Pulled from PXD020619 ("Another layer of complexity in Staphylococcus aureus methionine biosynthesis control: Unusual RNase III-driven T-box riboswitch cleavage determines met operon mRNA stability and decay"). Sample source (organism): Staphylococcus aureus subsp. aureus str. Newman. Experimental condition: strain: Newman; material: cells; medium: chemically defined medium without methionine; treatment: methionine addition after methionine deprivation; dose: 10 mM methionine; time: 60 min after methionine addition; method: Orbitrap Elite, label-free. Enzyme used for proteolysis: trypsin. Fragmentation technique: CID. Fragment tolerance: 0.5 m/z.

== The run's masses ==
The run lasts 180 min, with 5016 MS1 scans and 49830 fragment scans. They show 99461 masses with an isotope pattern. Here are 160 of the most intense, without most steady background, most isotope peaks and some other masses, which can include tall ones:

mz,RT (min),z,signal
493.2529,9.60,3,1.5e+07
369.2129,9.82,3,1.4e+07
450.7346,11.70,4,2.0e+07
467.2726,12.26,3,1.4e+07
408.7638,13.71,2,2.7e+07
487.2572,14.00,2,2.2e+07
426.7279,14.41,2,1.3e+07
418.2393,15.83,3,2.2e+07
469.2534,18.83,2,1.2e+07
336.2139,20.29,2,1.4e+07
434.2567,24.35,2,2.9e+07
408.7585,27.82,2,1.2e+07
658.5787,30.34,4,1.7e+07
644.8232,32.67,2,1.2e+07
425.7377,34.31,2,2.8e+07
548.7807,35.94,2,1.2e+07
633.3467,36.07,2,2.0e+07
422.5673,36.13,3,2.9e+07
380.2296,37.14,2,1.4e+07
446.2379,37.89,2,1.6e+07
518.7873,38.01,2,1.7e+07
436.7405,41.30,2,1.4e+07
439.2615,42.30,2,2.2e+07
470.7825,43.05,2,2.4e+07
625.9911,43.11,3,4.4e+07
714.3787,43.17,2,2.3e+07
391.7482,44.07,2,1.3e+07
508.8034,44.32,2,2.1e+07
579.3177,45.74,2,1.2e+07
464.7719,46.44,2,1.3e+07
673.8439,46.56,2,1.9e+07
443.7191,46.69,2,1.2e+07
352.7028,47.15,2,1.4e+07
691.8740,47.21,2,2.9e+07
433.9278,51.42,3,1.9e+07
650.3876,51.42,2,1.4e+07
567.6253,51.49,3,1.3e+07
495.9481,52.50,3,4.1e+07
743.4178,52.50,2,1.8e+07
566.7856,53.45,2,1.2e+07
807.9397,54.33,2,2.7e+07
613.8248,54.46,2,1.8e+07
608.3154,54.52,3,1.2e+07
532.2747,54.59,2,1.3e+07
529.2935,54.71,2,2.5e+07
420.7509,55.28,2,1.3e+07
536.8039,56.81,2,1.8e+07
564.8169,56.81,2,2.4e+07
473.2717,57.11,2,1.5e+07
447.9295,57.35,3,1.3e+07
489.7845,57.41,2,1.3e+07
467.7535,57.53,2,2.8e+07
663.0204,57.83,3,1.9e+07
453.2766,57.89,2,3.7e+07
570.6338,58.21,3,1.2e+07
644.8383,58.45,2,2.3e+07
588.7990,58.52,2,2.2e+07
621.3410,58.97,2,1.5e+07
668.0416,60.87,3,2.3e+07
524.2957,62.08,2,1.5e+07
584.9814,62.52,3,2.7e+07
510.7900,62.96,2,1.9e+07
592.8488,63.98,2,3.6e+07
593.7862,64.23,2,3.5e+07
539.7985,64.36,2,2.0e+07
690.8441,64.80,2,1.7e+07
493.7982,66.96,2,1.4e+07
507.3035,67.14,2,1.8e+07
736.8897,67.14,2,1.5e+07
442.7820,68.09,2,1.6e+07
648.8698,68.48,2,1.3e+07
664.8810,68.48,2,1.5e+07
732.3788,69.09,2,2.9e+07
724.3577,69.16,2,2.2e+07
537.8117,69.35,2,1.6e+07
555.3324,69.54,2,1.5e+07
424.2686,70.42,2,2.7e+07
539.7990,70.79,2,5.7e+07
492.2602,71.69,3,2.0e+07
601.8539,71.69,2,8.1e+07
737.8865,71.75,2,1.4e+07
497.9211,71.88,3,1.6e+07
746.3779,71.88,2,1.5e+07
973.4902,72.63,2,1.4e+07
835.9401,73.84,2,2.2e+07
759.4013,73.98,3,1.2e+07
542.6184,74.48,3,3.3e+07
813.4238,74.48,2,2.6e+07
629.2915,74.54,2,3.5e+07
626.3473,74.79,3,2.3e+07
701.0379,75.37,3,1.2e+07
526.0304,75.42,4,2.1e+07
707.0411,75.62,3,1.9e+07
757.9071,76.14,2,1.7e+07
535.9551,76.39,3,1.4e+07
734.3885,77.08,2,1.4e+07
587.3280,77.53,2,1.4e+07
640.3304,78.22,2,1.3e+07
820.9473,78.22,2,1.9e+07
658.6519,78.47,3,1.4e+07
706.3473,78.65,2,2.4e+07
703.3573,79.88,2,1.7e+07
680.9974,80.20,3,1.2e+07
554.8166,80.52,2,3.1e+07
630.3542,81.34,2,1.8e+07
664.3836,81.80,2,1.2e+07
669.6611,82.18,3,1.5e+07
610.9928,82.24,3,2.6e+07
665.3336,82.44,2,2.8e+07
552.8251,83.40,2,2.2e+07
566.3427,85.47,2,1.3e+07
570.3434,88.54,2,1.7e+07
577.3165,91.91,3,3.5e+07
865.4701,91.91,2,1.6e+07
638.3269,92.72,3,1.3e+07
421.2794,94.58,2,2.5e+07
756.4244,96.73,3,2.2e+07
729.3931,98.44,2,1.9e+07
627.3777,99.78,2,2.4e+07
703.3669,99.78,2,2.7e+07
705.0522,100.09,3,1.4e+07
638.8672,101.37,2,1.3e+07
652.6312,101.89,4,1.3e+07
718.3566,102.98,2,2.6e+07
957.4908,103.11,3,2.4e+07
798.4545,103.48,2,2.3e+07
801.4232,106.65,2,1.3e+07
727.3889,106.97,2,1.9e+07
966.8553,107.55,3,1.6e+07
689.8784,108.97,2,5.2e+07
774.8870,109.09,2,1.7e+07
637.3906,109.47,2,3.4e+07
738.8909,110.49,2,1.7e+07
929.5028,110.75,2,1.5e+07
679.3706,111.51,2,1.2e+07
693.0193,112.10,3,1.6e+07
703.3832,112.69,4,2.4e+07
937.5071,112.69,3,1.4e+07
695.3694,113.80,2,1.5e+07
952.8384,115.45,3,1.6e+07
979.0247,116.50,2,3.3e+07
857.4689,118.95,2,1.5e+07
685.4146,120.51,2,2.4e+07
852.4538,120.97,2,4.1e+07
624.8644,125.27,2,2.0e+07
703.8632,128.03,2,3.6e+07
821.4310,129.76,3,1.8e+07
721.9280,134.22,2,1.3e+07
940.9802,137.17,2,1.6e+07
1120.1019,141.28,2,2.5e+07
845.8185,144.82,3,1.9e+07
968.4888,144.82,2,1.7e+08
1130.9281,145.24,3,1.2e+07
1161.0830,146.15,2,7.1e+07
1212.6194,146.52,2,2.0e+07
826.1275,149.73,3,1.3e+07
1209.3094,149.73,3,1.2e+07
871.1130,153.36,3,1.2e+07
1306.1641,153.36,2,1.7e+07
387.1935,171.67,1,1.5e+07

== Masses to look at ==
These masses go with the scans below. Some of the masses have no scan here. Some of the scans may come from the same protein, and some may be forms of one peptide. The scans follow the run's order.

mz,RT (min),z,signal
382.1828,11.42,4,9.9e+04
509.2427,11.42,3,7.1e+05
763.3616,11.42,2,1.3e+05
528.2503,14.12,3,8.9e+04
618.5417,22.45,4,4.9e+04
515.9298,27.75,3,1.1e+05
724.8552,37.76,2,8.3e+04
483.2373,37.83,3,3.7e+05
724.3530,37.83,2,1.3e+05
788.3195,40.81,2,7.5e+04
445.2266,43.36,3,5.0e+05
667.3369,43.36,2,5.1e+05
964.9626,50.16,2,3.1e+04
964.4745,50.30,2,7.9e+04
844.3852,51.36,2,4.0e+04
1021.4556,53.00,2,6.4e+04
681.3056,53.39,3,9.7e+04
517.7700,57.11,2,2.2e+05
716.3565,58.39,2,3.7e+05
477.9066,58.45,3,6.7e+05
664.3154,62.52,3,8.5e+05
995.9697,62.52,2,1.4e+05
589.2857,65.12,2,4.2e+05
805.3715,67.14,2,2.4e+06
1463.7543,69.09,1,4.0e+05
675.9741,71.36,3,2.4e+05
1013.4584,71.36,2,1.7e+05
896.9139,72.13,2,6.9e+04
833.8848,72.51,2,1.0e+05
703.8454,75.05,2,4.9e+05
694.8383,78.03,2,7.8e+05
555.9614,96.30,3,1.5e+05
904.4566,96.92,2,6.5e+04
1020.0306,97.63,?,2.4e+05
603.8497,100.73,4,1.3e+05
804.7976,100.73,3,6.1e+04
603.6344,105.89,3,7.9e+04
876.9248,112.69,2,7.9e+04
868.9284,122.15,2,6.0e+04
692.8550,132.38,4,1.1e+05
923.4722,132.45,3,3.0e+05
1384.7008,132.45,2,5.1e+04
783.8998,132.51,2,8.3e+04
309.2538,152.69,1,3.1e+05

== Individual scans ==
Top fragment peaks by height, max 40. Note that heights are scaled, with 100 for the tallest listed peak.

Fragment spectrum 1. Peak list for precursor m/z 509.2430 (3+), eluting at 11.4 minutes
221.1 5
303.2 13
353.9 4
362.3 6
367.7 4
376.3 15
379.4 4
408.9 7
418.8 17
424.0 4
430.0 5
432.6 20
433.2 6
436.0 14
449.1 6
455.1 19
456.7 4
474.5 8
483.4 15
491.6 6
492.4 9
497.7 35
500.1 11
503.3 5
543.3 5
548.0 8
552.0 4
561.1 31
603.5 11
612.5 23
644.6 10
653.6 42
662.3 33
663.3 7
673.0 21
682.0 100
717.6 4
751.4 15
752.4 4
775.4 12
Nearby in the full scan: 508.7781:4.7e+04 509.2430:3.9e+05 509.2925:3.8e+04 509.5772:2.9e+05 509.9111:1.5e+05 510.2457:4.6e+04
Annotation: 303.2 -> y2, 662.3 -> y5, 775.4 -> y6, 456.7 -> y7(2+), 492.4 -> y8(2+), 653.6 -> y11(2+), 436.0 -> y11(3+), 682.0 -> y12(2+), 455.1 -> y12(3+), 221.1 -> b2, 751.4 -> b7, 376.3 -> b7(2+), 432.6 -> b8(2+), 548.0 -> b10(2+), 612.5 -> b11(2+), 644.6 -> y11-H2O(2+), 673.0 -> y12-H2O(2+), 603.5 -> b11-H2O(2+), 483.4 -> b9(2+) or y8-H2O(2+), 561.1 -> y9(2+) or y4, 663.3 -> y5+i, 752.4 -> b7+i
Proposed peptides:
#1 YGGQHAHLTEEQR [confident]

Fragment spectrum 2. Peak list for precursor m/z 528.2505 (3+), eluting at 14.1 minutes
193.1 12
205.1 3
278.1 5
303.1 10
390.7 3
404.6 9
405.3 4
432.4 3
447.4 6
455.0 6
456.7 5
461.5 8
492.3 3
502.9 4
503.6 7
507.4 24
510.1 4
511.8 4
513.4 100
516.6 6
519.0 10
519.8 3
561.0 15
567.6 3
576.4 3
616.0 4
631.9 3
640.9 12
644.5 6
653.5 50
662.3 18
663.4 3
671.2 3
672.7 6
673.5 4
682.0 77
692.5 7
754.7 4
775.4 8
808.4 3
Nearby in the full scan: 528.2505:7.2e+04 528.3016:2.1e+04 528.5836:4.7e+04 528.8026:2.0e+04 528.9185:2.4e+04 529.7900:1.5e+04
Relative to scan 1, the neutral mass is about 57.02 Da heavier. Shared peaks include scan 1's y2, y5, y6, y7(2+), y8(2+), y11(2+) and y12(2+). Moved by the same mass, divided by the ion's charge: scan 1's b2 to 278.1, b7 to 808.4, b7(2+) to 404.6, b8(2+) to 461.5, b10(2+) to 576.4.
Annotation: 303.1 -> y2, 662.3 -> y5, 775.4 -> y6, 456.7 -> y7(2+), 492.3 -> y8(2+), 561.0 -> y9(2+), 653.5 -> y11(2+), 682.0 -> y12(2+), 278.1 -> b2, 671.2 -> b6, 808.4 -> b7, 404.6 -> b7(2+), 461.5 -> b8(2+), 511.8 -> b9(2+), 576.4 -> b10(2+), 640.9 -> b11(2+), 193.1 -> a1, 663.4 -> y5+i
Proposed peptides:
#1 [+57.0215]-YGGQHAHLTEEQR [leaning]

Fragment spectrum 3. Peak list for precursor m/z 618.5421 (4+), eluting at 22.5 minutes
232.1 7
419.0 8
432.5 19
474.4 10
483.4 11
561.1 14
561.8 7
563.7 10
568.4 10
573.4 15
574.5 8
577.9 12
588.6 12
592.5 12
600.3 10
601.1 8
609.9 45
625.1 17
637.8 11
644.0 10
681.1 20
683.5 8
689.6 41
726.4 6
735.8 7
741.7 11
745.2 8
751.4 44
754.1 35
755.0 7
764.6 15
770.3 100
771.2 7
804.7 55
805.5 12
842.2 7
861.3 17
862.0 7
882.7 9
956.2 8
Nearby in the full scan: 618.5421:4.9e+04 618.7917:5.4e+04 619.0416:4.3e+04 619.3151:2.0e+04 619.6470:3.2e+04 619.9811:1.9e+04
Annotation: 232.1 -> y2, 419.0 -> y7(2+), 625.1 -> y10(2+), 754.1 -> y12(2+), 804.7 -> y13(2+), 861.3 -> y14(2+), 644.0 -> y16(3+), 770.3 -> y20(3+), 751.4 -> b7, 483.4 -> b9(2+), 882.7 -> b15(2+), 561.1 -> y5 or y9(2+), 637.8 -> b16(3+) or y16-H2O(3+), 689.6 -> y11(2+) or y17(3+), 956.2 -> b16(2+) or y16-H2O(2+)
Proposed peptides:
#1 YGGQHAHLTEEQRQQFEAEGR [confident]

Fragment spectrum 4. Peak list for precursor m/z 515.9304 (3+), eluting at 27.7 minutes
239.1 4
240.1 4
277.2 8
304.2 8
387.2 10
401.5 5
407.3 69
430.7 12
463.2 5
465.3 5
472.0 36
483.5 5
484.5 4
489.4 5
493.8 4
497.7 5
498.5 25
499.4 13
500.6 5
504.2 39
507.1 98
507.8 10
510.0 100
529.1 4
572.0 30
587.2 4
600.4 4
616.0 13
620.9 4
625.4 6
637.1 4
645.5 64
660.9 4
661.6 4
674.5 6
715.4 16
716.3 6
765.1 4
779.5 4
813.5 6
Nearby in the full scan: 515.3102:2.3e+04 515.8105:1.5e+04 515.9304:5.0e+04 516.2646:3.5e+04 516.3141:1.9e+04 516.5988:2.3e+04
Annotation: 600.4 -> y5, 813.5 -> y7, 407.3 -> y7(2+), 472.0 -> y8(2+), 507.1 -> y9(2+), 572.0 -> y10(2+), 645.5 -> y11(2+), 430.7 -> y11(3+), 498.5 -> y9-H2O(2+), 239.1 -> b2-H2O, 240.1 -> b2-NH3, 587.2 -> b5-NH3, 715.4 -> b6-H2O, 387.2 -> b3-NH3 or b7-H2O(2+), 510.0 -> prec-H2O(3+), 716.3 -> b6-H2O+i
Proposed peptides:
#1 QQFEAEGRQPSIR [confident]

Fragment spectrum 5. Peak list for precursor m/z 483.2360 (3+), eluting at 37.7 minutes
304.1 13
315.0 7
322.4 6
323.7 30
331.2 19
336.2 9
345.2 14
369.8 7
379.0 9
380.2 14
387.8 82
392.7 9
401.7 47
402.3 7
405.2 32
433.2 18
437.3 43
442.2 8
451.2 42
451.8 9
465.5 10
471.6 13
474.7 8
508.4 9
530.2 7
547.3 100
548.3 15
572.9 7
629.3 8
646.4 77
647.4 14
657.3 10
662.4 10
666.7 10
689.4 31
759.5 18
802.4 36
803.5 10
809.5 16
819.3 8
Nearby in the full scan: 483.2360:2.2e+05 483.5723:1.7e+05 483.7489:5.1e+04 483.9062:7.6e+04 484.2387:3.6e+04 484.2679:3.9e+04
Annotation: 304.1 -> y2, 433.2 -> y3, 547.3 -> y4, 646.4 -> y5, 323.7 -> y5(2+), 759.5 -> y6, 380.2 -> y6(2+), 689.4 -> b6, 345.2 -> b6(2+), 802.4 -> b7, 401.7 -> b7(2+), 451.2 -> b8(2+), 508.4 -> b9(2+), 572.9 -> b10(2+), 530.2 -> y4-NH3, 336.2 -> b6-H2O(2+), 392.7 -> b7-H2O(2+), 647.4 -> y5+i, 803.5 -> b7+i
Proposed peptides:
#1 FGHM[+15.9949]SLIVNEER [fairly confident]

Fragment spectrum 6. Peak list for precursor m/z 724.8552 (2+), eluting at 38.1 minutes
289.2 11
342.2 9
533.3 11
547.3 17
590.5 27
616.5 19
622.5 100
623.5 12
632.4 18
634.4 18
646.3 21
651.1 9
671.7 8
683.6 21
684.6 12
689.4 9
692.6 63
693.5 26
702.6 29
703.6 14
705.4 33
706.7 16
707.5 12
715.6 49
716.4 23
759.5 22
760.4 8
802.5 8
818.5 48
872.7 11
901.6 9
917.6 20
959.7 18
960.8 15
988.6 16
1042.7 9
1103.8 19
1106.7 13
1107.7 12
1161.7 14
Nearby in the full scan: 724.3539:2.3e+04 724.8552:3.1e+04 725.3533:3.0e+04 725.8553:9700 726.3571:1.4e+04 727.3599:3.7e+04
Annotation: 547.3 -> y4, 646.3 -> y5, 759.5 -> y6, 872.7 -> y7, 959.7 -> y8, 1106.7 -> y9, 622.5 -> y10(2+), 651.1 -> y11(2+), 342.2 -> b3, 689.4 -> b6, 802.5 -> b7, 901.6 -> b8, 715.6 -> prec-H2O(2+), 760.4 -> y6+i
Proposed peptides:
#1 FGHM[+15.9949]SLIVNEER at M+1 [confident]

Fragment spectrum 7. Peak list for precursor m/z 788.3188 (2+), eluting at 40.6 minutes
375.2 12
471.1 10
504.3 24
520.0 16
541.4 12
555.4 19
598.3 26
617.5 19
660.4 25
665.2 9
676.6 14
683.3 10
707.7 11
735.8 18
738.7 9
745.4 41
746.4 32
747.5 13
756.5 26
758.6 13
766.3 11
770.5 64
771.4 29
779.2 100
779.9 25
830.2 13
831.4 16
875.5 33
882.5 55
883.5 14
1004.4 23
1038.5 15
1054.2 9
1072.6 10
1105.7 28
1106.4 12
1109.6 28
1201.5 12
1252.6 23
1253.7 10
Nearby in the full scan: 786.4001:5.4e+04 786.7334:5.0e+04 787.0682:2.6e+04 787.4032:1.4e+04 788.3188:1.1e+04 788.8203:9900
Annotation: 375.2 -> y3, 504.3 -> y4, 617.5 -> y5, 746.4 -> y6, 875.5 -> y7, 1004.4 -> y8, 1105.7 -> y9, 1252.6 -> y10, 471.1 -> b3, 830.2 -> b6, 1072.6 -> b8, 1201.5 -> b9, 683.3 -> b5-H2O, 779.2 -> prec-H2O(2+), 747.5 -> y6+i, 1253.7 -> y10+i
Proposed peptides:
#1 C[+57.0215]YM[+15.9949]TEEELEAER [confident]

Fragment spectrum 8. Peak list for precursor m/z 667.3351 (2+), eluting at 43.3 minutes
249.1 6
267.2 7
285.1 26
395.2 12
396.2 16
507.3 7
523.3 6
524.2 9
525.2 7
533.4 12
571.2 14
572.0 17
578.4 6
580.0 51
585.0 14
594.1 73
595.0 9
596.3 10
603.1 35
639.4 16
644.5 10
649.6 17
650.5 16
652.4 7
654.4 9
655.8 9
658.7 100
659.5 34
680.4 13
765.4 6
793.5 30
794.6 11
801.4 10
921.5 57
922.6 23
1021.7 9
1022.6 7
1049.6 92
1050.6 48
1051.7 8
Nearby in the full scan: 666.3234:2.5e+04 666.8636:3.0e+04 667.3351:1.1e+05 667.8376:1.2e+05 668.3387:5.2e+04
Annotation: 285.1 -> y2, 654.4 -> y5, 801.4 -> y6, 533.4 -> b5, 680.4 -> b6, 793.5 -> b7, 921.5 -> b8, 1049.6 -> b9, 594.1 -> b10(2+), 267.2 -> y2-H2O, 395.2 -> y3-H2O, 396.2 -> y3-NH3, 523.3 -> y4-H2O, 524.2 -> y4-NH3, 652.4 -> a6, 765.4 -> a7, 1021.7 -> y8 or a9, 658.7 -> prec-H2O(2+), 794.6 -> b7+i, 922.6 -> b8+i, 1050.6 -> b9+i
Proposed peptides:
#1 RGVGYFLQQHE [confident]

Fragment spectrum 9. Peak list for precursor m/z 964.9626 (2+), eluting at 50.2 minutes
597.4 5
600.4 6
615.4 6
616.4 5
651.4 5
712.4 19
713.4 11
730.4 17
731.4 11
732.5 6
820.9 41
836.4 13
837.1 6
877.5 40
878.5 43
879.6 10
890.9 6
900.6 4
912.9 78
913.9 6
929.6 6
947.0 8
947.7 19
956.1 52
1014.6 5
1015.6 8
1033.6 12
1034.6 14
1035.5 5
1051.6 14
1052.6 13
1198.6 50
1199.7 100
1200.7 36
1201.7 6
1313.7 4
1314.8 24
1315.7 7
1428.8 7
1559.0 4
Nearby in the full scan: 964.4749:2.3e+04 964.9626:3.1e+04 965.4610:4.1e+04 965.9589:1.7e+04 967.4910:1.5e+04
Annotation: 878.5 -> y7, 1015.6 -> y8, 1199.7 -> y10, 600.4 -> y10(2+), 1314.8 -> y11, 836.4 -> y14(2+), 900.6 -> y15(2+), 615.4 -> b5, 730.4 -> b6, 1051.6 -> b9, 877.5 -> b15(2+), 597.4 -> b5-H2O, 712.4 -> b6-H2O, 1033.6 -> b9-H2O, 1034.6 -> b9-NH3, 956.1 -> prec-H2O(2+), 879.6 -> y7+i, 1035.5 -> b9-NH3+i, 1200.7 -> y10+i, 1315.7 -> y11+i
Proposed peptides:
#1 EKIEDDPSHPEYIVTR[+0.9840] [tentative]

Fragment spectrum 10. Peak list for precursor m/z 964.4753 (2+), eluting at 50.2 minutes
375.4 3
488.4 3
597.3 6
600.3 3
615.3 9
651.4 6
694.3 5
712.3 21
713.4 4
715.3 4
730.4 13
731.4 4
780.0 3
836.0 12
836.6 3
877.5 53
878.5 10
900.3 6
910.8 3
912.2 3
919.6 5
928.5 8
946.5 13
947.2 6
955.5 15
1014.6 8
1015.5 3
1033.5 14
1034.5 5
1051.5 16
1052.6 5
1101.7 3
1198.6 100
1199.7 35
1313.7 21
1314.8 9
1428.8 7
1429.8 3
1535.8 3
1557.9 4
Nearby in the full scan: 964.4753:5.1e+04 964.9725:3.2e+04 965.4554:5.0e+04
Annotation: 375.4 -> y3, 488.4 -> y4, 651.4 -> y5, 877.5 -> y7, 1014.6 -> y8, 1101.7 -> y9, 1198.6 -> y10, 1313.7 -> y11, 1428.8 -> y12, 1557.9 -> y13, 836.0 -> y14(2+), 615.3 -> b5, 730.4 -> b6, 1051.5 -> b9, 597.3 -> b5-H2O, 712.3 -> b6-H2O, 1033.5 -> b9-H2O, 1535.8 -> b13-H2O, 955.5 -> prec-H2O(2+), 731.4 -> b6+i, 878.5 -> y7+i, 1015.5 -> y8+i, 1052.6 -> b9+i, 1199.7 -> y10+i, 1314.8 -> y11+i, 1429.8 -> y12+i
Proposed peptides:
#1 EKIEDDPSHPEYIVTR [confident]

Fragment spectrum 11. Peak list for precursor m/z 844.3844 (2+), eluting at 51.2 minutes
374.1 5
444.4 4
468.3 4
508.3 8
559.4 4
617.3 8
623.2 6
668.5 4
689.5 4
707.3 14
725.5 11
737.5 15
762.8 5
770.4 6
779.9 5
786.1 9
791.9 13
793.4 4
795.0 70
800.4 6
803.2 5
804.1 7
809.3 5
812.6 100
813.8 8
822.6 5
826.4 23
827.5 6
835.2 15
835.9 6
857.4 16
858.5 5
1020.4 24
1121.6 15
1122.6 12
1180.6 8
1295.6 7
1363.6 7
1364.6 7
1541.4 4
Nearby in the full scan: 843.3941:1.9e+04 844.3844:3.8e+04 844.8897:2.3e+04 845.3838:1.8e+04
Annotation: 508.3 -> y4, 623.2 -> y5, 770.4 -> y6, 857.4 -> y7, 1020.4 -> y8, 1121.6 -> y9, 1363.6 -> y11, 795.0 -> y13(2+), 668.5 -> b6, 1180.6 -> b10, 1295.6 -> b11, 737.5 -> y12-H2O(2+), 786.1 -> y13-H2O(2+), 835.2 -> prec-H2O(2+), 858.5 -> y7+i, 1122.6 -> y9+i, 1364.6 -> y11+i
Proposed peptides:
#1 VPQNQTYSFDDM[+15.9949]VK [confident]

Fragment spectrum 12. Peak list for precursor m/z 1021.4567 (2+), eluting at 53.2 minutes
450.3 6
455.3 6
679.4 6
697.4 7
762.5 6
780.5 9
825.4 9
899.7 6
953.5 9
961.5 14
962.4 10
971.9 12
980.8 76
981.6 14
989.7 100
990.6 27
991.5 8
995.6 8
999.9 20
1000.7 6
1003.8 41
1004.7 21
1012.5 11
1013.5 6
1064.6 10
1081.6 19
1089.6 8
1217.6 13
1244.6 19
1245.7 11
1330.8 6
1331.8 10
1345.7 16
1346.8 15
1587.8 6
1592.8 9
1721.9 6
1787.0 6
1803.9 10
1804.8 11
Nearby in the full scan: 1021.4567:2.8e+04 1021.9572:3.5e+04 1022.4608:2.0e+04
Annotation: 450.3 -> y4, 825.4 -> y7, 953.5 -> y8, 1081.6 -> y9, 1244.6 -> y10, 1345.7 -> y11, 1587.8 -> y13, 1803.9 -> y15, 455.3 -> b4, 697.4 -> b6, 961.5 -> b8, 1089.6 -> b9, 1217.6 -> b10, 1330.8 -> b11, 1592.8 -> b13, 1721.9 -> b14, 1064.6 -> y9-NH3, 679.4 -> b6-H2O, 780.5 -> b7-H2O, 1012.5 -> prec-H2O(2+), 962.4 -> b8+i, 1245.7 -> y10+i, 1346.8 -> y11+i, 1804.8 -> y15+i
Proposed peptides:
#1 HTTDELTYQQLM[+15.9949]DESSK [confident]

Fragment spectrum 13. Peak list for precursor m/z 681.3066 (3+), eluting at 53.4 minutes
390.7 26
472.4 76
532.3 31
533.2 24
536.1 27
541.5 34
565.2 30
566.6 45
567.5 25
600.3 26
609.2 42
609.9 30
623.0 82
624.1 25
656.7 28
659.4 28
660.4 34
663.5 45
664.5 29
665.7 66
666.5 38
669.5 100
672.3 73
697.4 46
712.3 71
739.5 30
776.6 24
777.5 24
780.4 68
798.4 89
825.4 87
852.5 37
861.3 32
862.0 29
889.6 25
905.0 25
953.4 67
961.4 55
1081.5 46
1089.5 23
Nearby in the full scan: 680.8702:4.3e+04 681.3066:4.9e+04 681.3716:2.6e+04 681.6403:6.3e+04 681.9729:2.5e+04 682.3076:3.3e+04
Same neutral mass as scan 12, at another charge and at about the same time. Recurring here: scan 12's b6, b8, b9, y7, y8 and y9.
Annotation: 565.2 -> y5, 712.3 -> y6, 825.4 -> y7, 953.4 -> y8, 1081.5 -> y9, 541.5 -> y9(2+), 623.0 -> y10(2+), 697.4 -> b6, 798.4 -> b7, 961.4 -> b8, 1089.5 -> b9, 609.2 -> b10(2+), 665.7 -> b11(2+), 739.5 -> b12(2+), 861.3 -> b14(2+), 905.0 -> b15(2+), 780.4 -> b7-H2O, 600.3 -> b10-H2O(2+), 656.7 -> b11-H2O(2+)
Proposed peptides:
#1 HTTDELTYQQLM[+15.9949]DESSK [confident]

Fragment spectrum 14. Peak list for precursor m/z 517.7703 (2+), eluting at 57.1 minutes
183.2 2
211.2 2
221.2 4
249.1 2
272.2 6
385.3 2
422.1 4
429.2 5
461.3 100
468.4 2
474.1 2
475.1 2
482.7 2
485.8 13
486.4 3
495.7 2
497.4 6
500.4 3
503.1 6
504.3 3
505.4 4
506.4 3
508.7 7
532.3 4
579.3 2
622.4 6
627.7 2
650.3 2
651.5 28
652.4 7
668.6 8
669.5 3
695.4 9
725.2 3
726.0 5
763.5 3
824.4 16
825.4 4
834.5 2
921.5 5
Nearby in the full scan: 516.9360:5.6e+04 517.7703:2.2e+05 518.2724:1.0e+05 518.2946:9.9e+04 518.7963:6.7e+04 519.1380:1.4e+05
Annotation: 272.2 -> y2, 385.3 -> y3, 532.3 -> y4, 695.4 -> y5, 824.4 -> y6, 921.5 -> y7, 461.3 -> y7(2+), 211.2 -> b2, 503.1 -> b4, 650.3 -> b5, 763.5 -> b6, 183.2 -> a2, 504.3 -> b4+i, 825.4 -> y6+i
Proposed peptides:
#1 LPEYM[+15.9949]IPR [confident]

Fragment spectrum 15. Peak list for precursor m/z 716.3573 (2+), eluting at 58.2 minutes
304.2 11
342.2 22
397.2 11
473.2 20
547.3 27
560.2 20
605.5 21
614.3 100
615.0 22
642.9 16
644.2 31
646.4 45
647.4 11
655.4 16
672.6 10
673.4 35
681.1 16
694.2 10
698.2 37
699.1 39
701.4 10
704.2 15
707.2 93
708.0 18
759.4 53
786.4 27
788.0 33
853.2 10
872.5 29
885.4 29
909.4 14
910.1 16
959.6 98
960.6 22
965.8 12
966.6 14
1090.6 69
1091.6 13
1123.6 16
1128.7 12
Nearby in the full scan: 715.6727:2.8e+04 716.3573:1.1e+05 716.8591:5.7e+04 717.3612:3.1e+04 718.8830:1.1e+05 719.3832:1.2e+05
Relative to scan 5, this peptide measures about 15.99 Da lighter. Shared peaks include that scan's y2, y4, y5 and y6. Moved by the same mass: scan 5's b6 to 673.4, b7 to 786.4.
Annotation: 304.2 -> y2, 547.3 -> y4, 646.4 -> y5, 759.4 -> y6, 872.5 -> y7, 959.6 -> y8, 1090.6 -> y9, 614.3 -> y10(2+), 642.9 -> y11(2+), 342.2 -> b3, 473.2 -> b4, 560.2 -> b5, 673.4 -> b6, 786.4 -> b7, 885.4 -> b8, 1128.7 -> b10, 605.5 -> y10-H2O(2+), 655.4 -> b6-H2O, 707.2 -> prec-H2O(2+), 647.4 -> y5+i, 960.6 -> y8+i, 1091.6 -> y9+i
Proposed peptides:
#1 FGHMSLIVNEER [confident]

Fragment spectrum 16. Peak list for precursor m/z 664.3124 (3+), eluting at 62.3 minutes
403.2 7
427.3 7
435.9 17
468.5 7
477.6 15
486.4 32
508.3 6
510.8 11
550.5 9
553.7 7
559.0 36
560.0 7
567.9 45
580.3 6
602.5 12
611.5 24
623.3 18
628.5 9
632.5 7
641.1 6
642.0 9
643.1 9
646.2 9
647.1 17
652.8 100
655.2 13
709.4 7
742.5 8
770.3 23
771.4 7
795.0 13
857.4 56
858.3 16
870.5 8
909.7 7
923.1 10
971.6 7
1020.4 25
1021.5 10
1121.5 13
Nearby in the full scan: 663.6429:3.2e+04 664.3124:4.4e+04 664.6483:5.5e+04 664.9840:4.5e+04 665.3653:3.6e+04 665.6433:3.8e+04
Relative to scan 11, the neutral mass is about 303.16 Da heavier. Shared peaks include scan 11's y4, y5, y6, y7, y8, y9 and y13(2+). Moved by the same mass: scan 11's b6 to 971.6 (b8 here).
Annotation: 508.3 -> y4, 623.3 -> y5, 770.3 -> y6, 857.4 -> y7, 1020.4 -> y8, 510.8 -> y8(2+), 1121.5 -> y9, 795.0 -> y13(2+), 403.2 -> b3, 628.5 -> b5, 870.5 -> b7, 435.9 -> b7(2+), 971.6 -> b8, 486.4 -> b8(2+), 567.9 -> b9(2+), 611.5 -> b10(2+), 923.1 -> b15(2+), 559.0 -> b9-H2O(2+), 602.5 -> b10-H2O(2+), 742.5 -> b6 or b12(2+), 771.4 -> y6+i, 858.3 -> y7+i, 1021.5 -> y8+i
Proposed peptides:
#1 FRVPQNQTYSFDDM[+15.9949]VK [fairly confident]

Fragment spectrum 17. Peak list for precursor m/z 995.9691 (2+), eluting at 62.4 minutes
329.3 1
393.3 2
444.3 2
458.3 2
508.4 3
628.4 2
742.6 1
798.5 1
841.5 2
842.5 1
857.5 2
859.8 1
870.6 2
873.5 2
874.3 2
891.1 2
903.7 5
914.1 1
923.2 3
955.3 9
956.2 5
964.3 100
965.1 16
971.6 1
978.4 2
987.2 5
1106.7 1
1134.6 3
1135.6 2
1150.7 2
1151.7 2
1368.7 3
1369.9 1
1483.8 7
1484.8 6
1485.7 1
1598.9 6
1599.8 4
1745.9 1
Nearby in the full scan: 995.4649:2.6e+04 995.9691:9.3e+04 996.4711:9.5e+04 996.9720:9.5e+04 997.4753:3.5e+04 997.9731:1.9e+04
The same neutral mass as scan 16, in a different charge state and at about the same time. Recurring here: scan 16's b5, b7, b8, y4 and y7.
Annotation: 393.3 -> y3, 508.4 -> y4, 857.5 -> y7, 628.4 -> b5, 870.6 -> b7, 971.6 -> b8, 1134.6 -> b9, 1368.7 -> b11, 1483.8 -> b12, 1598.9 -> b13, 1745.9 -> b14, 987.2 -> prec-H2O(2+), 1135.6 -> b9+i, 1369.9 -> b11+i, 1484.8 -> b12+i, 1599.8 -> b13+i
Proposed peptides:
#1 FRVPQNQTYSFDDM[+15.9949]VK [fairly confident]

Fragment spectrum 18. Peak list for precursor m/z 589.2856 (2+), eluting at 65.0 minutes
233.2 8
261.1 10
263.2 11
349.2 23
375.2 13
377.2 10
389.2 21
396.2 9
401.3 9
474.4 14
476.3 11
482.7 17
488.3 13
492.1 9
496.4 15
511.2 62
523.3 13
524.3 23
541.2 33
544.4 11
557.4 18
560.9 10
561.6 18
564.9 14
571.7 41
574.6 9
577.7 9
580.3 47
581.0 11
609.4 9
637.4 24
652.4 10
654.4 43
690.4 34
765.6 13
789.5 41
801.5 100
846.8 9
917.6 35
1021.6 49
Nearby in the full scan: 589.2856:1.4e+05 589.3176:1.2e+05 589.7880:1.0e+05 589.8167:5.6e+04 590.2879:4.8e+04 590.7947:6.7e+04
Against scan 8, the neutral mass is about 156.10 Da lighter. Recurring here: scan 8's y5 and y6. Shifted by that mass: that scan's b5 to 377.2 (b4 here), b6 to 524.3 (b5 here), b7 to 637.4 (b6 here), b8 to 765.6 (b7 here).
Annotation: 541.2 -> y4, 654.4 -> y5, 801.5 -> y6, 401.3 -> y6(2+), 482.7 -> y7(2+), 1021.6 -> y8, 511.2 -> y8(2+), 560.9 -> y9(2+), 377.2 -> b4, 524.3 -> b5, 637.4 -> b6, 765.6 -> b7, 396.2 -> y3-NH3, 523.3 -> y4-H2O, 349.2 -> a4, 609.4 -> a6, 580.3 -> prec-H2O(2+)
Proposed peptides:
#1 GVGYFLQQHE [confident]

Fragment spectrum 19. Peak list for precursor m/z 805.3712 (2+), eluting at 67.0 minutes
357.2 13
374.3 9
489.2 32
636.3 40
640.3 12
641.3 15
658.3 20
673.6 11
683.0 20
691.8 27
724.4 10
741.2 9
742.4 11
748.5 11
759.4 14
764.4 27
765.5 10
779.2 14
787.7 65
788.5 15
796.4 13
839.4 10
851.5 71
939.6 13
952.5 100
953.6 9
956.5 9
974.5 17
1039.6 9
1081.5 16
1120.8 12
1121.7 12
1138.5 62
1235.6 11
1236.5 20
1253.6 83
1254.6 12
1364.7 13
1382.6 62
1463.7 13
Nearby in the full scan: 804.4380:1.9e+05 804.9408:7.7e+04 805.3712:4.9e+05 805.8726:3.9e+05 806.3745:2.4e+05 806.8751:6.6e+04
Annotation: 374.3 -> y3, 489.2 -> y4, 636.3 -> y5, 764.4 -> y6, 851.5 -> y7, 952.5 -> y8, 1081.5 -> y9, 1138.5 -> y10, 1253.6 -> y11, 1382.6 -> y12, 691.8 -> y12(2+), 748.5 -> y13(2+), 357.2 -> b3, 658.3 -> b6, 759.4 -> b7, 974.5 -> b9, 1121.7 -> b10, 1236.5 -> b11, 1463.7 -> b13, 1235.6 -> y11-H2O, 1364.7 -> y12-H2O, 683.0 -> y12-H2O(2+), 640.3 -> b6-H2O, 641.3 -> b6-NH3, 742.4 -> b7-NH3, 956.5 -> b9-H2O, 796.4 -> prec-H2O(2+), 765.5 -> y6+i, 953.6 -> y8+i, 1254.6 -> y11+i
Proposed peptides:
#1 NLEDGETSQFDNLK [confident]

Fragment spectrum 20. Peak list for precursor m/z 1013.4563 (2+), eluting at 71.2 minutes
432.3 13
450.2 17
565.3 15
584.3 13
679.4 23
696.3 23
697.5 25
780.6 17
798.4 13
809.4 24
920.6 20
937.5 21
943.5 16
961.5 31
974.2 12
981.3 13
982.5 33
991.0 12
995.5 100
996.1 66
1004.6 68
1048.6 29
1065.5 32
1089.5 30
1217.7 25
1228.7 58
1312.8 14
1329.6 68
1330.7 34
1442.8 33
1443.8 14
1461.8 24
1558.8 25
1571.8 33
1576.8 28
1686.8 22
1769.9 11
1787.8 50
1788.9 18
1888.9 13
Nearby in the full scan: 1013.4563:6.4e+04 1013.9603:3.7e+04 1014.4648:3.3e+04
Relative to scan 13, this peptide measures about 16.00 Da lighter. Shared peaks include that scan's b6, b7, b8, b9 and y5. Shifted by that mass: scan 13's y6 to 696.3, y7 to 809.4, y8 to 937.5, y9 to 1065.5.
Annotation: 450.2 -> y4, 565.3 -> y5, 696.3 -> y6, 809.4 -> y7, 937.5 -> y8, 1065.5 -> y9, 1228.7 -> y10, 1329.6 -> y11, 1442.8 -> y12, 1571.8 -> y13, 1686.8 -> y14, 1787.8 -> y15, 1888.9 -> y16, 584.3 -> b5, 697.5 -> b6, 798.4 -> b7, 961.5 -> b8, 1089.5 -> b9, 1217.7 -> b10, 1461.8 -> b12, 1576.8 -> b13, 432.3 -> y4-H2O, 920.6 -> y8-NH3, 1048.6 -> y9-NH3, 1769.9 -> y15-H2O, 943.5 -> b8-H2O, 1312.8 -> b11-H2O, 1558.8 -> b13-H2O, 679.4 -> b6-H2O or y6-NH3, 780.6 -> b7-H2O or b13-NH3(2+), 1004.6 -> prec-H2O(2+), 1443.8 -> y12+i, 1788.9 -> y15+i
Proposed peptides:
#1 HTTDELTYQQLMDESSK [confident]

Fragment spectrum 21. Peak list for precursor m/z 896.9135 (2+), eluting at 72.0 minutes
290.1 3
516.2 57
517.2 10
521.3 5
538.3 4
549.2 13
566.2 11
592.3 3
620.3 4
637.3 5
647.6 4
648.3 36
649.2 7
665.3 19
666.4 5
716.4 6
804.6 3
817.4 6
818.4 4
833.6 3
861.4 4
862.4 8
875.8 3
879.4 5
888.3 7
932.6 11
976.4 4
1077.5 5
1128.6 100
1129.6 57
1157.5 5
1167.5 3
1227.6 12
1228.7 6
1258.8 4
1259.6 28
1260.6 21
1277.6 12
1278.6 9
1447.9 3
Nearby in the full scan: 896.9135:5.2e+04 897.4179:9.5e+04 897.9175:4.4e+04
Annotation: 290.1 -> y2, 516.2 -> y4, 716.4 -> y6, 817.4 -> y7, 932.6 -> y8, 1128.6 -> y10, 1227.6 -> y11, 804.6 -> y14(2+), 566.2 -> b5, 665.3 -> b6, 861.4 -> b8, 976.4 -> b9, 1077.5 -> b10, 1277.6 -> b12, 549.2 -> b5-NH3, 648.3 -> b6-NH3, 1259.6 -> b12-H2O, 538.3 -> a5, 637.3 -> a6, 517.2 -> y4+i, 649.2 -> b6-NH3+i, 666.4 -> b6+i, 1129.6 -> y10+i, 1228.7 -> y11+i, 1260.6 -> b12-H2O+i, 1278.6 -> b12+i
Proposed peptides:
#1 [+57.0215]-AGC[+57.0215]GYVPVDTSIPEDR [tentative]

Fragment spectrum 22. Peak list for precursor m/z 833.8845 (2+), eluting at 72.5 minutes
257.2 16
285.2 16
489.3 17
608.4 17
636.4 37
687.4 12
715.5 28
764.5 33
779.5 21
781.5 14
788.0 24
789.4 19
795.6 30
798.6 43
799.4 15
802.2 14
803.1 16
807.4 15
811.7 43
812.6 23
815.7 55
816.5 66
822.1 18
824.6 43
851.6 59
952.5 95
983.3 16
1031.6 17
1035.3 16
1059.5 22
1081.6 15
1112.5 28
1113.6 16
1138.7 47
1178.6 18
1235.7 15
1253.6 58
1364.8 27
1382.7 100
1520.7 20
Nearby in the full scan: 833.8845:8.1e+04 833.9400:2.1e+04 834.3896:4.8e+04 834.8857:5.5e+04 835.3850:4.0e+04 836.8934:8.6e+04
Against scan 19, this peptide measures about 57.03 Da heavier. Shared peaks include that scan's y5, y6, y7, y8, y9, y10, y11 and y12. Shifted by that mass: scan 19's b6 to 715.5, b7 to 816.5, b9 to 1031.6, b10 to 1178.6, b13 to 1520.7.
Annotation: 489.3 -> y4, 636.4 -> y5, 764.5 -> y6, 851.6 -> y7, 952.5 -> y8, 1081.6 -> y9, 1138.7 -> y10, 1253.6 -> y11, 1382.7 -> y12, 285.2 -> b2, 715.5 -> b6, 816.5 -> b7, 1031.6 -> b9, 1178.6 -> b10, 1520.7 -> b13, 1235.7 -> y11-H2O, 257.2 -> a2, 687.4 -> a6, 824.6 -> prec-H2O(2+)
Proposed peptides:
#1 [+57.0215]-NLEDGETSQFDNLK [tentative]

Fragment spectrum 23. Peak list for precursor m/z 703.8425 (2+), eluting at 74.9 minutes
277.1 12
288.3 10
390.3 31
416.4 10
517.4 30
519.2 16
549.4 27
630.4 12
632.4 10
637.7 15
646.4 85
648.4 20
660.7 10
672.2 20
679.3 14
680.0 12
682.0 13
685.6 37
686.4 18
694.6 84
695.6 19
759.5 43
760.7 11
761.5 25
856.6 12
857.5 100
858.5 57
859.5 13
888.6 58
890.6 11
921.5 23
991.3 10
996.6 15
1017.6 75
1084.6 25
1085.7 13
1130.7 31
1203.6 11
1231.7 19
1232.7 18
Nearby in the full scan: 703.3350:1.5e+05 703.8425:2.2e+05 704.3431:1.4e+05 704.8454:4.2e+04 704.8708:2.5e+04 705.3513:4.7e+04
Annotation: 288.3 -> y2, 416.4 -> y3, 517.4 -> y4, 646.4 -> y5, 759.5 -> y6, 888.6 -> y7, 1017.6 -> y8, 1130.7 -> y9, 277.1 -> b2, 390.3 -> b3, 519.2 -> b4, 648.4 -> b5, 761.5 -> b6, 890.6 -> b7, 1232.7 -> b10, 630.4 -> y10(2+) or b5-H2O, 694.6 -> prec-H2O(2+), 760.7 -> y6+i
Proposed peptides:
#1 M[+15.9949]ELEEIETQLR [confident]

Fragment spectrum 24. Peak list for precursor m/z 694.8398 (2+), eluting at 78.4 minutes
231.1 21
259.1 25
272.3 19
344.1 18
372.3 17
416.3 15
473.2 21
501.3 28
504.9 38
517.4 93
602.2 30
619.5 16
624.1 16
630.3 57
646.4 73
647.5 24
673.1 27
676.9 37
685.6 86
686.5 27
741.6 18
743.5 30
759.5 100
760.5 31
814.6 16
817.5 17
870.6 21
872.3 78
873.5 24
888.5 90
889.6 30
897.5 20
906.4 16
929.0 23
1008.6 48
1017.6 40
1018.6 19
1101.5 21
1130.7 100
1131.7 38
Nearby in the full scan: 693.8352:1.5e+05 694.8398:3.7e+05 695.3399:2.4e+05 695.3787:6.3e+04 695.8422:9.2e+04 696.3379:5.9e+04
Compared with scan 23, this peptide measures about 18.01 Da lighter. Shared peaks include that scan's y3, y4, y5, y6, y7, y8 and y9. Moved by the same mass: scan 23's b2 to 259.1, b3 to 372.3, b4 to 501.3, b5 to 630.3, b6 to 743.5.
Annotation: 416.3 -> y3, 517.4 -> y4, 646.4 -> y5, 759.5 -> y6, 888.5 -> y7, 1017.6 -> y8, 1130.7 -> y9, 259.1 -> b2, 372.3 -> b3, 501.3 -> b4, 630.3 -> b5, 743.5 -> b6, 872.3 -> b7, 1101.5 -> b9, 870.6 -> y7-H2O, 231.1 -> a2, 344.1 -> a3, 473.2 -> a4, 685.6 -> prec-H2O(2+), 647.5 -> y5+i, 760.5 -> y6+i, 873.5 -> b7+i, 889.6 -> y7+i, 1018.6 -> y8+i, 1131.7 -> y9+i
Proposed peptides:
#1 M[+15.9949]E[-18.0106]LEEIETQLR [fairly confident]

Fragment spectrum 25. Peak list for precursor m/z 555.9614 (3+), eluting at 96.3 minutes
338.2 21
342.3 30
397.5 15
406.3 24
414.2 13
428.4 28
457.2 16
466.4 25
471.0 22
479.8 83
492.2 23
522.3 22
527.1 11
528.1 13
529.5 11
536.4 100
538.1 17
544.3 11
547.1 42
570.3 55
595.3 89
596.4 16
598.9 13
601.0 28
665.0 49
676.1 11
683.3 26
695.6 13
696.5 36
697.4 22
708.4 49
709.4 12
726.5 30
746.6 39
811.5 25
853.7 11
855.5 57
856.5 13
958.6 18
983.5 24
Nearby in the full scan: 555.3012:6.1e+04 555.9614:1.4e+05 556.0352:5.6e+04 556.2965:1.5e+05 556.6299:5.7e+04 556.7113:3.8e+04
Annotation: 338.2 -> y2, 466.4 -> y3, 595.3 -> y4, 708.4 -> y5, 855.5 -> y6, 428.4 -> y6(2+), 983.5 -> y7, 492.2 -> y7(2+), 457.2 -> b4, 570.3 -> b5, 683.3 -> b6, 342.3 -> b6(2+), 811.5 -> b7, 406.3 -> b7(2+), 958.6 -> b8, 479.8 -> b8(2+), 536.4 -> b9(2+), 601.0 -> b10(2+), 665.0 -> b11(2+), 746.6 -> b12(2+), 596.4 -> y4+i, 709.4 -> y5+i, 856.5 -> y6+i
Proposed peptides:
#1 RDGQILQFIEQYR [confident]

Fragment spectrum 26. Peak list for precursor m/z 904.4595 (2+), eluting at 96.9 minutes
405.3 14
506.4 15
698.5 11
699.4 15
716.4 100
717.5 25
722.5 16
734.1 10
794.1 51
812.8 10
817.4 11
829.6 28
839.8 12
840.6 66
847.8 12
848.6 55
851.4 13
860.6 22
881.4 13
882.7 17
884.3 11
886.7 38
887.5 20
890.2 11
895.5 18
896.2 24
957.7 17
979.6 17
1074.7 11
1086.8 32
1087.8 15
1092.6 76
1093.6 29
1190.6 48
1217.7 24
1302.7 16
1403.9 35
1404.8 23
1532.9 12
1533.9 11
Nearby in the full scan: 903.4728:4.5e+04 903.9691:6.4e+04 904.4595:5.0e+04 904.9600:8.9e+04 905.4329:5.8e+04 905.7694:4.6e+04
Annotation: 506.4 -> y5, 716.4 -> y7, 829.6 -> y8, 957.7 -> y9, 1086.8 -> y10, 1217.7 -> y11, 1403.9 -> y12, 1532.9 -> y13, 840.6 -> y14(2+), 722.5 -> b5, 851.4 -> b6, 979.6 -> b7, 1092.6 -> b8, 1302.7 -> b10, 698.5 -> y7-H2O, 699.4 -> y7-NH3, 1074.7 -> b8-H2O, 405.3 -> y4 or b3, 895.5 -> prec-H2O(2+), 717.5 -> y7+i, 1087.8 -> y10+i, 1093.6 -> b8+i, 1404.8 -> y12+i, 1533.9 -> y13+i
Proposed peptides:
#1 KFEWMEQLPLTSNGK [confident]

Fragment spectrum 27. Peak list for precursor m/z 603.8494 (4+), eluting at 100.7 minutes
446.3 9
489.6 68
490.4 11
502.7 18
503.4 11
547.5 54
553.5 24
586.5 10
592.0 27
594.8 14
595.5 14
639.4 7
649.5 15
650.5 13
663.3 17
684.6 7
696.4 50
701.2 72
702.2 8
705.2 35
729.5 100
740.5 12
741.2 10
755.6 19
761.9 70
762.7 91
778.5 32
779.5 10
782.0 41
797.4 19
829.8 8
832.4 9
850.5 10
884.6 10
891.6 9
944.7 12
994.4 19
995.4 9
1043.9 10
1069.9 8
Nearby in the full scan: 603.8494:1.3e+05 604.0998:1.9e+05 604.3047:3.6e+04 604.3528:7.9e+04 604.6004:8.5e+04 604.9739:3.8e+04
Annotation: 649.5 -> y5, 778.5 -> y6, 891.6 -> y7, 701.2 -> y12(2+), 829.8 -> y14(2+), 592.0 -> y15(3+), 944.7 -> y16(2+), 994.4 -> y17(2+), 663.3 -> y17(3+), 1043.9 -> y18(2+), 729.5 -> y19(3+), 755.6 -> b7, 884.6 -> b8, 705.2 -> b13(2+), 1069.9 -> b19(2+), 779.5 -> y6+i
Proposed peptides:
#1 KVVVVDDEKPIADILEFNLKK [confident]

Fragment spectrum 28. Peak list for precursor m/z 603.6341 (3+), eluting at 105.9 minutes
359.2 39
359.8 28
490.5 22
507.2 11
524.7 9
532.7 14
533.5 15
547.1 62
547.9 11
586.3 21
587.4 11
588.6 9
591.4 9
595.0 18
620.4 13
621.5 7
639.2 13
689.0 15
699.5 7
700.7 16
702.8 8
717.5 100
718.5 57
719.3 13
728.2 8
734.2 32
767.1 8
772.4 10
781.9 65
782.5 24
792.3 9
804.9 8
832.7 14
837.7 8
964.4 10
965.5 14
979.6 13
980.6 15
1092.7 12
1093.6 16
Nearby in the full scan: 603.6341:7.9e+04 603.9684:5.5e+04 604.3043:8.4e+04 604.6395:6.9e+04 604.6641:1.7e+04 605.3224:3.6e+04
Annotation: 507.2 -> y5, 620.4 -> y6, 717.5 -> y7, 359.2 -> y7(2+), 591.4 -> b4, 979.6 -> b7, 490.5 -> b7(2+), 1092.7 -> b8, 547.1 -> b8(2+), 699.5 -> y7-H2O, 586.3 -> b9-H2O(2+), 718.5 -> y7+i
Proposed peptides:
#1 KFEWMEQLPLTSN[+0.9840]GK [fairly confident]

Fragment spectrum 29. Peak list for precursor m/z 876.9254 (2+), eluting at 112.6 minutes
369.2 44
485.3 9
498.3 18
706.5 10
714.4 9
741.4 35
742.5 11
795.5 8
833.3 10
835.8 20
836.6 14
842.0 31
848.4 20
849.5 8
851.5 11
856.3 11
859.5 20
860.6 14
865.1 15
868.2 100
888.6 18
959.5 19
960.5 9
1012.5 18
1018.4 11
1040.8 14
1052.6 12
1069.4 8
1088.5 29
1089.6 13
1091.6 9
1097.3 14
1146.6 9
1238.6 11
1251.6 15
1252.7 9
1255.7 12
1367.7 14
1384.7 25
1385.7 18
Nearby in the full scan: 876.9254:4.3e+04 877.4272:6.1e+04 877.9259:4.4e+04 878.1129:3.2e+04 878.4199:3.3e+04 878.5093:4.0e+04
Annotation: 369.2 -> y3, 498.3 -> y4, 741.4 -> y6, 888.6 -> y7, 959.5 -> y8, 1088.5 -> y9, 1251.6 -> y10, 1012.5 -> b8, 1069.4 -> b9, 1255.7 -> b10, 1384.7 -> b11, 485.3 -> b4-NH3, 848.4 -> b7-NH3, 1052.6 -> b9-NH3, 1238.6 -> b10-NH3, 1367.7 -> b11-NH3, 868.2 -> prec-H2O(2+), 742.5 -> y6+i, 849.5 -> b7-NH3+i, 960.5 -> y8+i, 1089.6 -> y9+i, 1252.7 -> y10+i, 1385.7 -> b11+i
Proposed peptides:
#1 QIM[+15.9949]IYEAFGWEPPR [confident]

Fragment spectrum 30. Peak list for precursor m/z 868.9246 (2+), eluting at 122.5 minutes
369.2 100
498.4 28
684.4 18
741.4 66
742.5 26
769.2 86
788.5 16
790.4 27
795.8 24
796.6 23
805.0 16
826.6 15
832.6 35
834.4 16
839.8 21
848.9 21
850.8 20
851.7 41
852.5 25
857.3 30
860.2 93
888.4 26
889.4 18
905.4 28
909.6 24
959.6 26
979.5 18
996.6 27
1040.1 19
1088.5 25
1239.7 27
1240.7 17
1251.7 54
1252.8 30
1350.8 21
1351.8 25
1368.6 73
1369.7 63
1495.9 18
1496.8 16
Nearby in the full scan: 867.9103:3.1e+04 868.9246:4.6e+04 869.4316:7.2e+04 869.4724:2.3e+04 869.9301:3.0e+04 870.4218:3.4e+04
Compared with scan 29, the neutral mass is about 16.00 Da lighter. Recurring here: that scan's y3, y4, y6, y7, y8, y9 and y10. Shifted by that mass: that scan's b8 to 996.6, b10 to 1239.7, b11 to 1368.6.
Annotation: 369.2 -> y3, 498.4 -> y4, 684.4 -> y5, 741.4 -> y6, 888.4 -> y7, 959.6 -> y8, 1088.5 -> y9, 1251.7 -> y10, 1495.9 -> y12, 805.0 -> y13(2+), 996.6 -> b8, 1239.7 -> b10, 1368.6 -> b11, 979.5 -> b8-NH3, 1350.8 -> b11-H2O, 1351.8 -> b11-NH3, 860.2 -> prec-H2O(2+), 742.5 -> y6+i, 889.4 -> y7+i, 1240.7 -> b10+i, 1252.8 -> y10+i, 1369.7 -> b11+i, 1496.8 -> y12+i
Proposed peptides:
#1 QIMIYEAFGWEPPR [confident]

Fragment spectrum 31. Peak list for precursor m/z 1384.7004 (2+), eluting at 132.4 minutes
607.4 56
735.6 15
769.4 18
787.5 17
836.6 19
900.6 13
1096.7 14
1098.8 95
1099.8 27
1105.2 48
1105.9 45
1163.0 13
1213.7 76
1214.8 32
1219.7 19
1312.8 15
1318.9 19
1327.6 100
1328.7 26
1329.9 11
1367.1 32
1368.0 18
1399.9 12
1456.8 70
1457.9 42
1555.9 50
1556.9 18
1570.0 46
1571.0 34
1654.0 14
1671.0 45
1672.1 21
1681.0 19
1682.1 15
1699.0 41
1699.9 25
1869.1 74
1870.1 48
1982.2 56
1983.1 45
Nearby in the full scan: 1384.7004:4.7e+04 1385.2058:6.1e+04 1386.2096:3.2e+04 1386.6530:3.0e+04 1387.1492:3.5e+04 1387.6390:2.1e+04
Annotation: 607.4 -> y5, 735.6 -> y6, 836.6 -> y7, 1098.8 -> y9, 1213.7 -> y10, 1399.9 -> y12, 1456.8 -> y13, 1570.0 -> y14, 1699.0 -> y15, 1869.1 -> y17, 1982.2 -> y18, 1105.2 -> y20(2+), 1163.0 -> y21(2+), 1327.6 -> y24(2+), 787.5 -> b7, 900.6 -> b8, 1312.8 -> b12, 1555.9 -> b15, 1671.0 -> b16, 1681.0 -> y15-H2O, 769.4 -> b7-H2O, 1654.0 -> b16-NH3, 1099.8 -> y9+i, 1214.8 -> y10+i, 1457.9 -> y13+i, 1556.9 -> b15+i, 1571.0 -> y14+i, 1672.1 -> b16+i, 1682.1 -> y15-H2O+i, 1699.9 -> y15+i, 1870.1 -> y17+i, 1983.1 -> y18+i
Proposed peptides:
#1 DSEIDKVLGLELGADDYVTKPFSTR [confident]

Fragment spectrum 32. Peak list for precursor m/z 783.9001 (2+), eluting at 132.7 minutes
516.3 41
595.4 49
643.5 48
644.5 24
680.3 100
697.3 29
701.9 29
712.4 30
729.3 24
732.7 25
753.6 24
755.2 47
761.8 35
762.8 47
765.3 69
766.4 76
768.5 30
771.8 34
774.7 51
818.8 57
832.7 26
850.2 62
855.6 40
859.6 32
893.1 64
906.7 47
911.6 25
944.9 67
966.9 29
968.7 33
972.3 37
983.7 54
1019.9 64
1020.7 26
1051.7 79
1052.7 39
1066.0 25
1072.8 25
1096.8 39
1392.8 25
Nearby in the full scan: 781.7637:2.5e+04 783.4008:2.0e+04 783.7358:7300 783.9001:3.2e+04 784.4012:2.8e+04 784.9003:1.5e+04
Relative to scan 25, the neutral mass is about 99.08 Da lighter. Shared peaks include scan 25's y4, y6 and y7. Moved by the same mass: that scan's b7 to 712.4 (b6 here), b8 to 859.6 (b7 here).
Annotation: 595.4 -> y4, 855.6 -> y6, 983.7 -> y7, 1096.8 -> y8, 712.4 -> b6, 859.6 -> b7, 1392.8 -> b11, 774.7 -> prec-H2O(2+)
Proposed peptides:
#1 [+57.0215]-DGQILQFIEQYR [tentative]
#2 D[+57.0215]GQILQFIEQYR [doubtful]

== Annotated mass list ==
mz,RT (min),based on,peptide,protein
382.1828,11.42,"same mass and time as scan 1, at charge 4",YGGQHAHLTEEQR,gltX
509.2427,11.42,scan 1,YGGQHAHLTEEQR,gltX
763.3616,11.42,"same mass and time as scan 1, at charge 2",YGGQHAHLTEEQR,gltX
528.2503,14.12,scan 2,[+57.0215]-YGGQHAHLTEEQR (uncertain),"gltX, if the peptide is right"
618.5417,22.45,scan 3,YGGQHAHLTEEQRQQFEAEGR,gltX
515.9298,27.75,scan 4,QQFEAEGRQPSIR,gltX
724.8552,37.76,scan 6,FGHM[+15.9949]SLIVNEER at M+1,gltX
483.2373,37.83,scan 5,FGHM[+15.9949]SLIVNEER,gltX
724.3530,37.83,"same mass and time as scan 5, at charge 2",FGHM[+15.9949]SLIVNEER,gltX
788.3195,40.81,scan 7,C[+57.0215]YM[+15.9949]TEEELEAER,gltX
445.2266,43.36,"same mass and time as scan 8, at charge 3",RGVGYFLQQHE,walR
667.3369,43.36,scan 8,RGVGYFLQQHE,walR
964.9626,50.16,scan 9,EKIEDDPSHPEYIVTR[+0.9840] (only a guess),"walR, if the peptide is right"
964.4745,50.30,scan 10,EKIEDDPSHPEYIVTR,walR
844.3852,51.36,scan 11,VPQNQTYSFDDM[+15.9949]VK,gltX
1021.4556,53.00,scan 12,HTTDELTYQQLM[+15.9949]DESSK,dltA
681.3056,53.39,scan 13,HTTDELTYQQLM[+15.9949]DESSK,dltA
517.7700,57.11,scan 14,LPEYM[+15.9949]IPR,dltA
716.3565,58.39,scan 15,FGHMSLIVNEER,gltX
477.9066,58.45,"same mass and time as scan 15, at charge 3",FGHMSLIVNEER,gltX
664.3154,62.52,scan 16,FRVPQNQTYSFDDM[+15.9949]VK,gltX
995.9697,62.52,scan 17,FRVPQNQTYSFDDM[+15.9949]VK,gltX
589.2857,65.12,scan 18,GVGYFLQQHE,walR
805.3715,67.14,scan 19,NLEDGETSQFDNLK,gltX
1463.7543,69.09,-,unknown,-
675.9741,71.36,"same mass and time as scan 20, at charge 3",HTTDELTYQQLMDESSK,dltA
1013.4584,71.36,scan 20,HTTDELTYQQLMDESSK,dltA
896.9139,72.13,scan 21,[+57.0215]-AGC[+57.0215]GYVPVDTSIPEDR (uncertain),"dltA, if the peptide is right"
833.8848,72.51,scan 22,[+57.0215]-NLEDGETSQFDNLK (uncertain),"gltX, if the peptide is right"
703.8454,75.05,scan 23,M[+15.9949]ELEEIETQLR,dltA
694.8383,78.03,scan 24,M[+15.9949]E[-18.0106]LEEIETQLR,dltA
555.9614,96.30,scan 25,RDGQILQFIEQYR,gltX
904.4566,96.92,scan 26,KFEWMEQLPLTSNGK,dltA
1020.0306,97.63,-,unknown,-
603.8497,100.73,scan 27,KVVVVDDEKPIADILEFNLKK,walR
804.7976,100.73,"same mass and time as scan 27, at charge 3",KVVVVDDEKPIADILEFNLKK,walR
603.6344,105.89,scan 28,KFEWMEQLPLTSN[+0.9840]GK,dltA
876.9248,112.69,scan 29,QIM[+15.9949]IYEAFGWEPPR,gltX
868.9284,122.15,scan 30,QIMIYEAFGWEPPR,gltX
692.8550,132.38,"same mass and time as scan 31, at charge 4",DSEIDKVLGLELGADDYVTKPFSTR,walR
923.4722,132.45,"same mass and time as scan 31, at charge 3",DSEIDKVLGLELGADDYVTKPFSTR,walR
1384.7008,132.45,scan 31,DSEIDKVLGLELGADDYVTKPFSTR,walR
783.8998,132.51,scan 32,[+57.0215]-DGQILQFIEQYR (uncertain),"gltX, if the peptide is right"
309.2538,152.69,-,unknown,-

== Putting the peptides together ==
- Scans 1, 3, 4, 5, 6, 7, 11, 15, 16, 17, 19, 25, 29 and 30: 10 peptides of Glutamate--tRNA ligase (gltX, A6QEI0). These scans cover residues 51-64, 108-119, 131-172, 225-250 and 256-268 of its 484 residues. Scans 2, 22 and 32 may belong here too.
- Scans 8, 10, 18, 27 and 31: 5 peptides of Transcriptional regulatory protein WalR (walR, A6QD57). These scans cover residues 4-24, 83-107 and 207-233 of its 233 residues. Scan 9 may belong here too.
- Scans 12, 13, 14, 20, 23, 24, 26 and 28: 4 peptides of D-alanine--D-alanyl carrier protein ligase (dltA, A6QFE3). These scans cover residues 23-39, 391-401 and 451-473 of its 485 residues. Scan 21 may belong here too.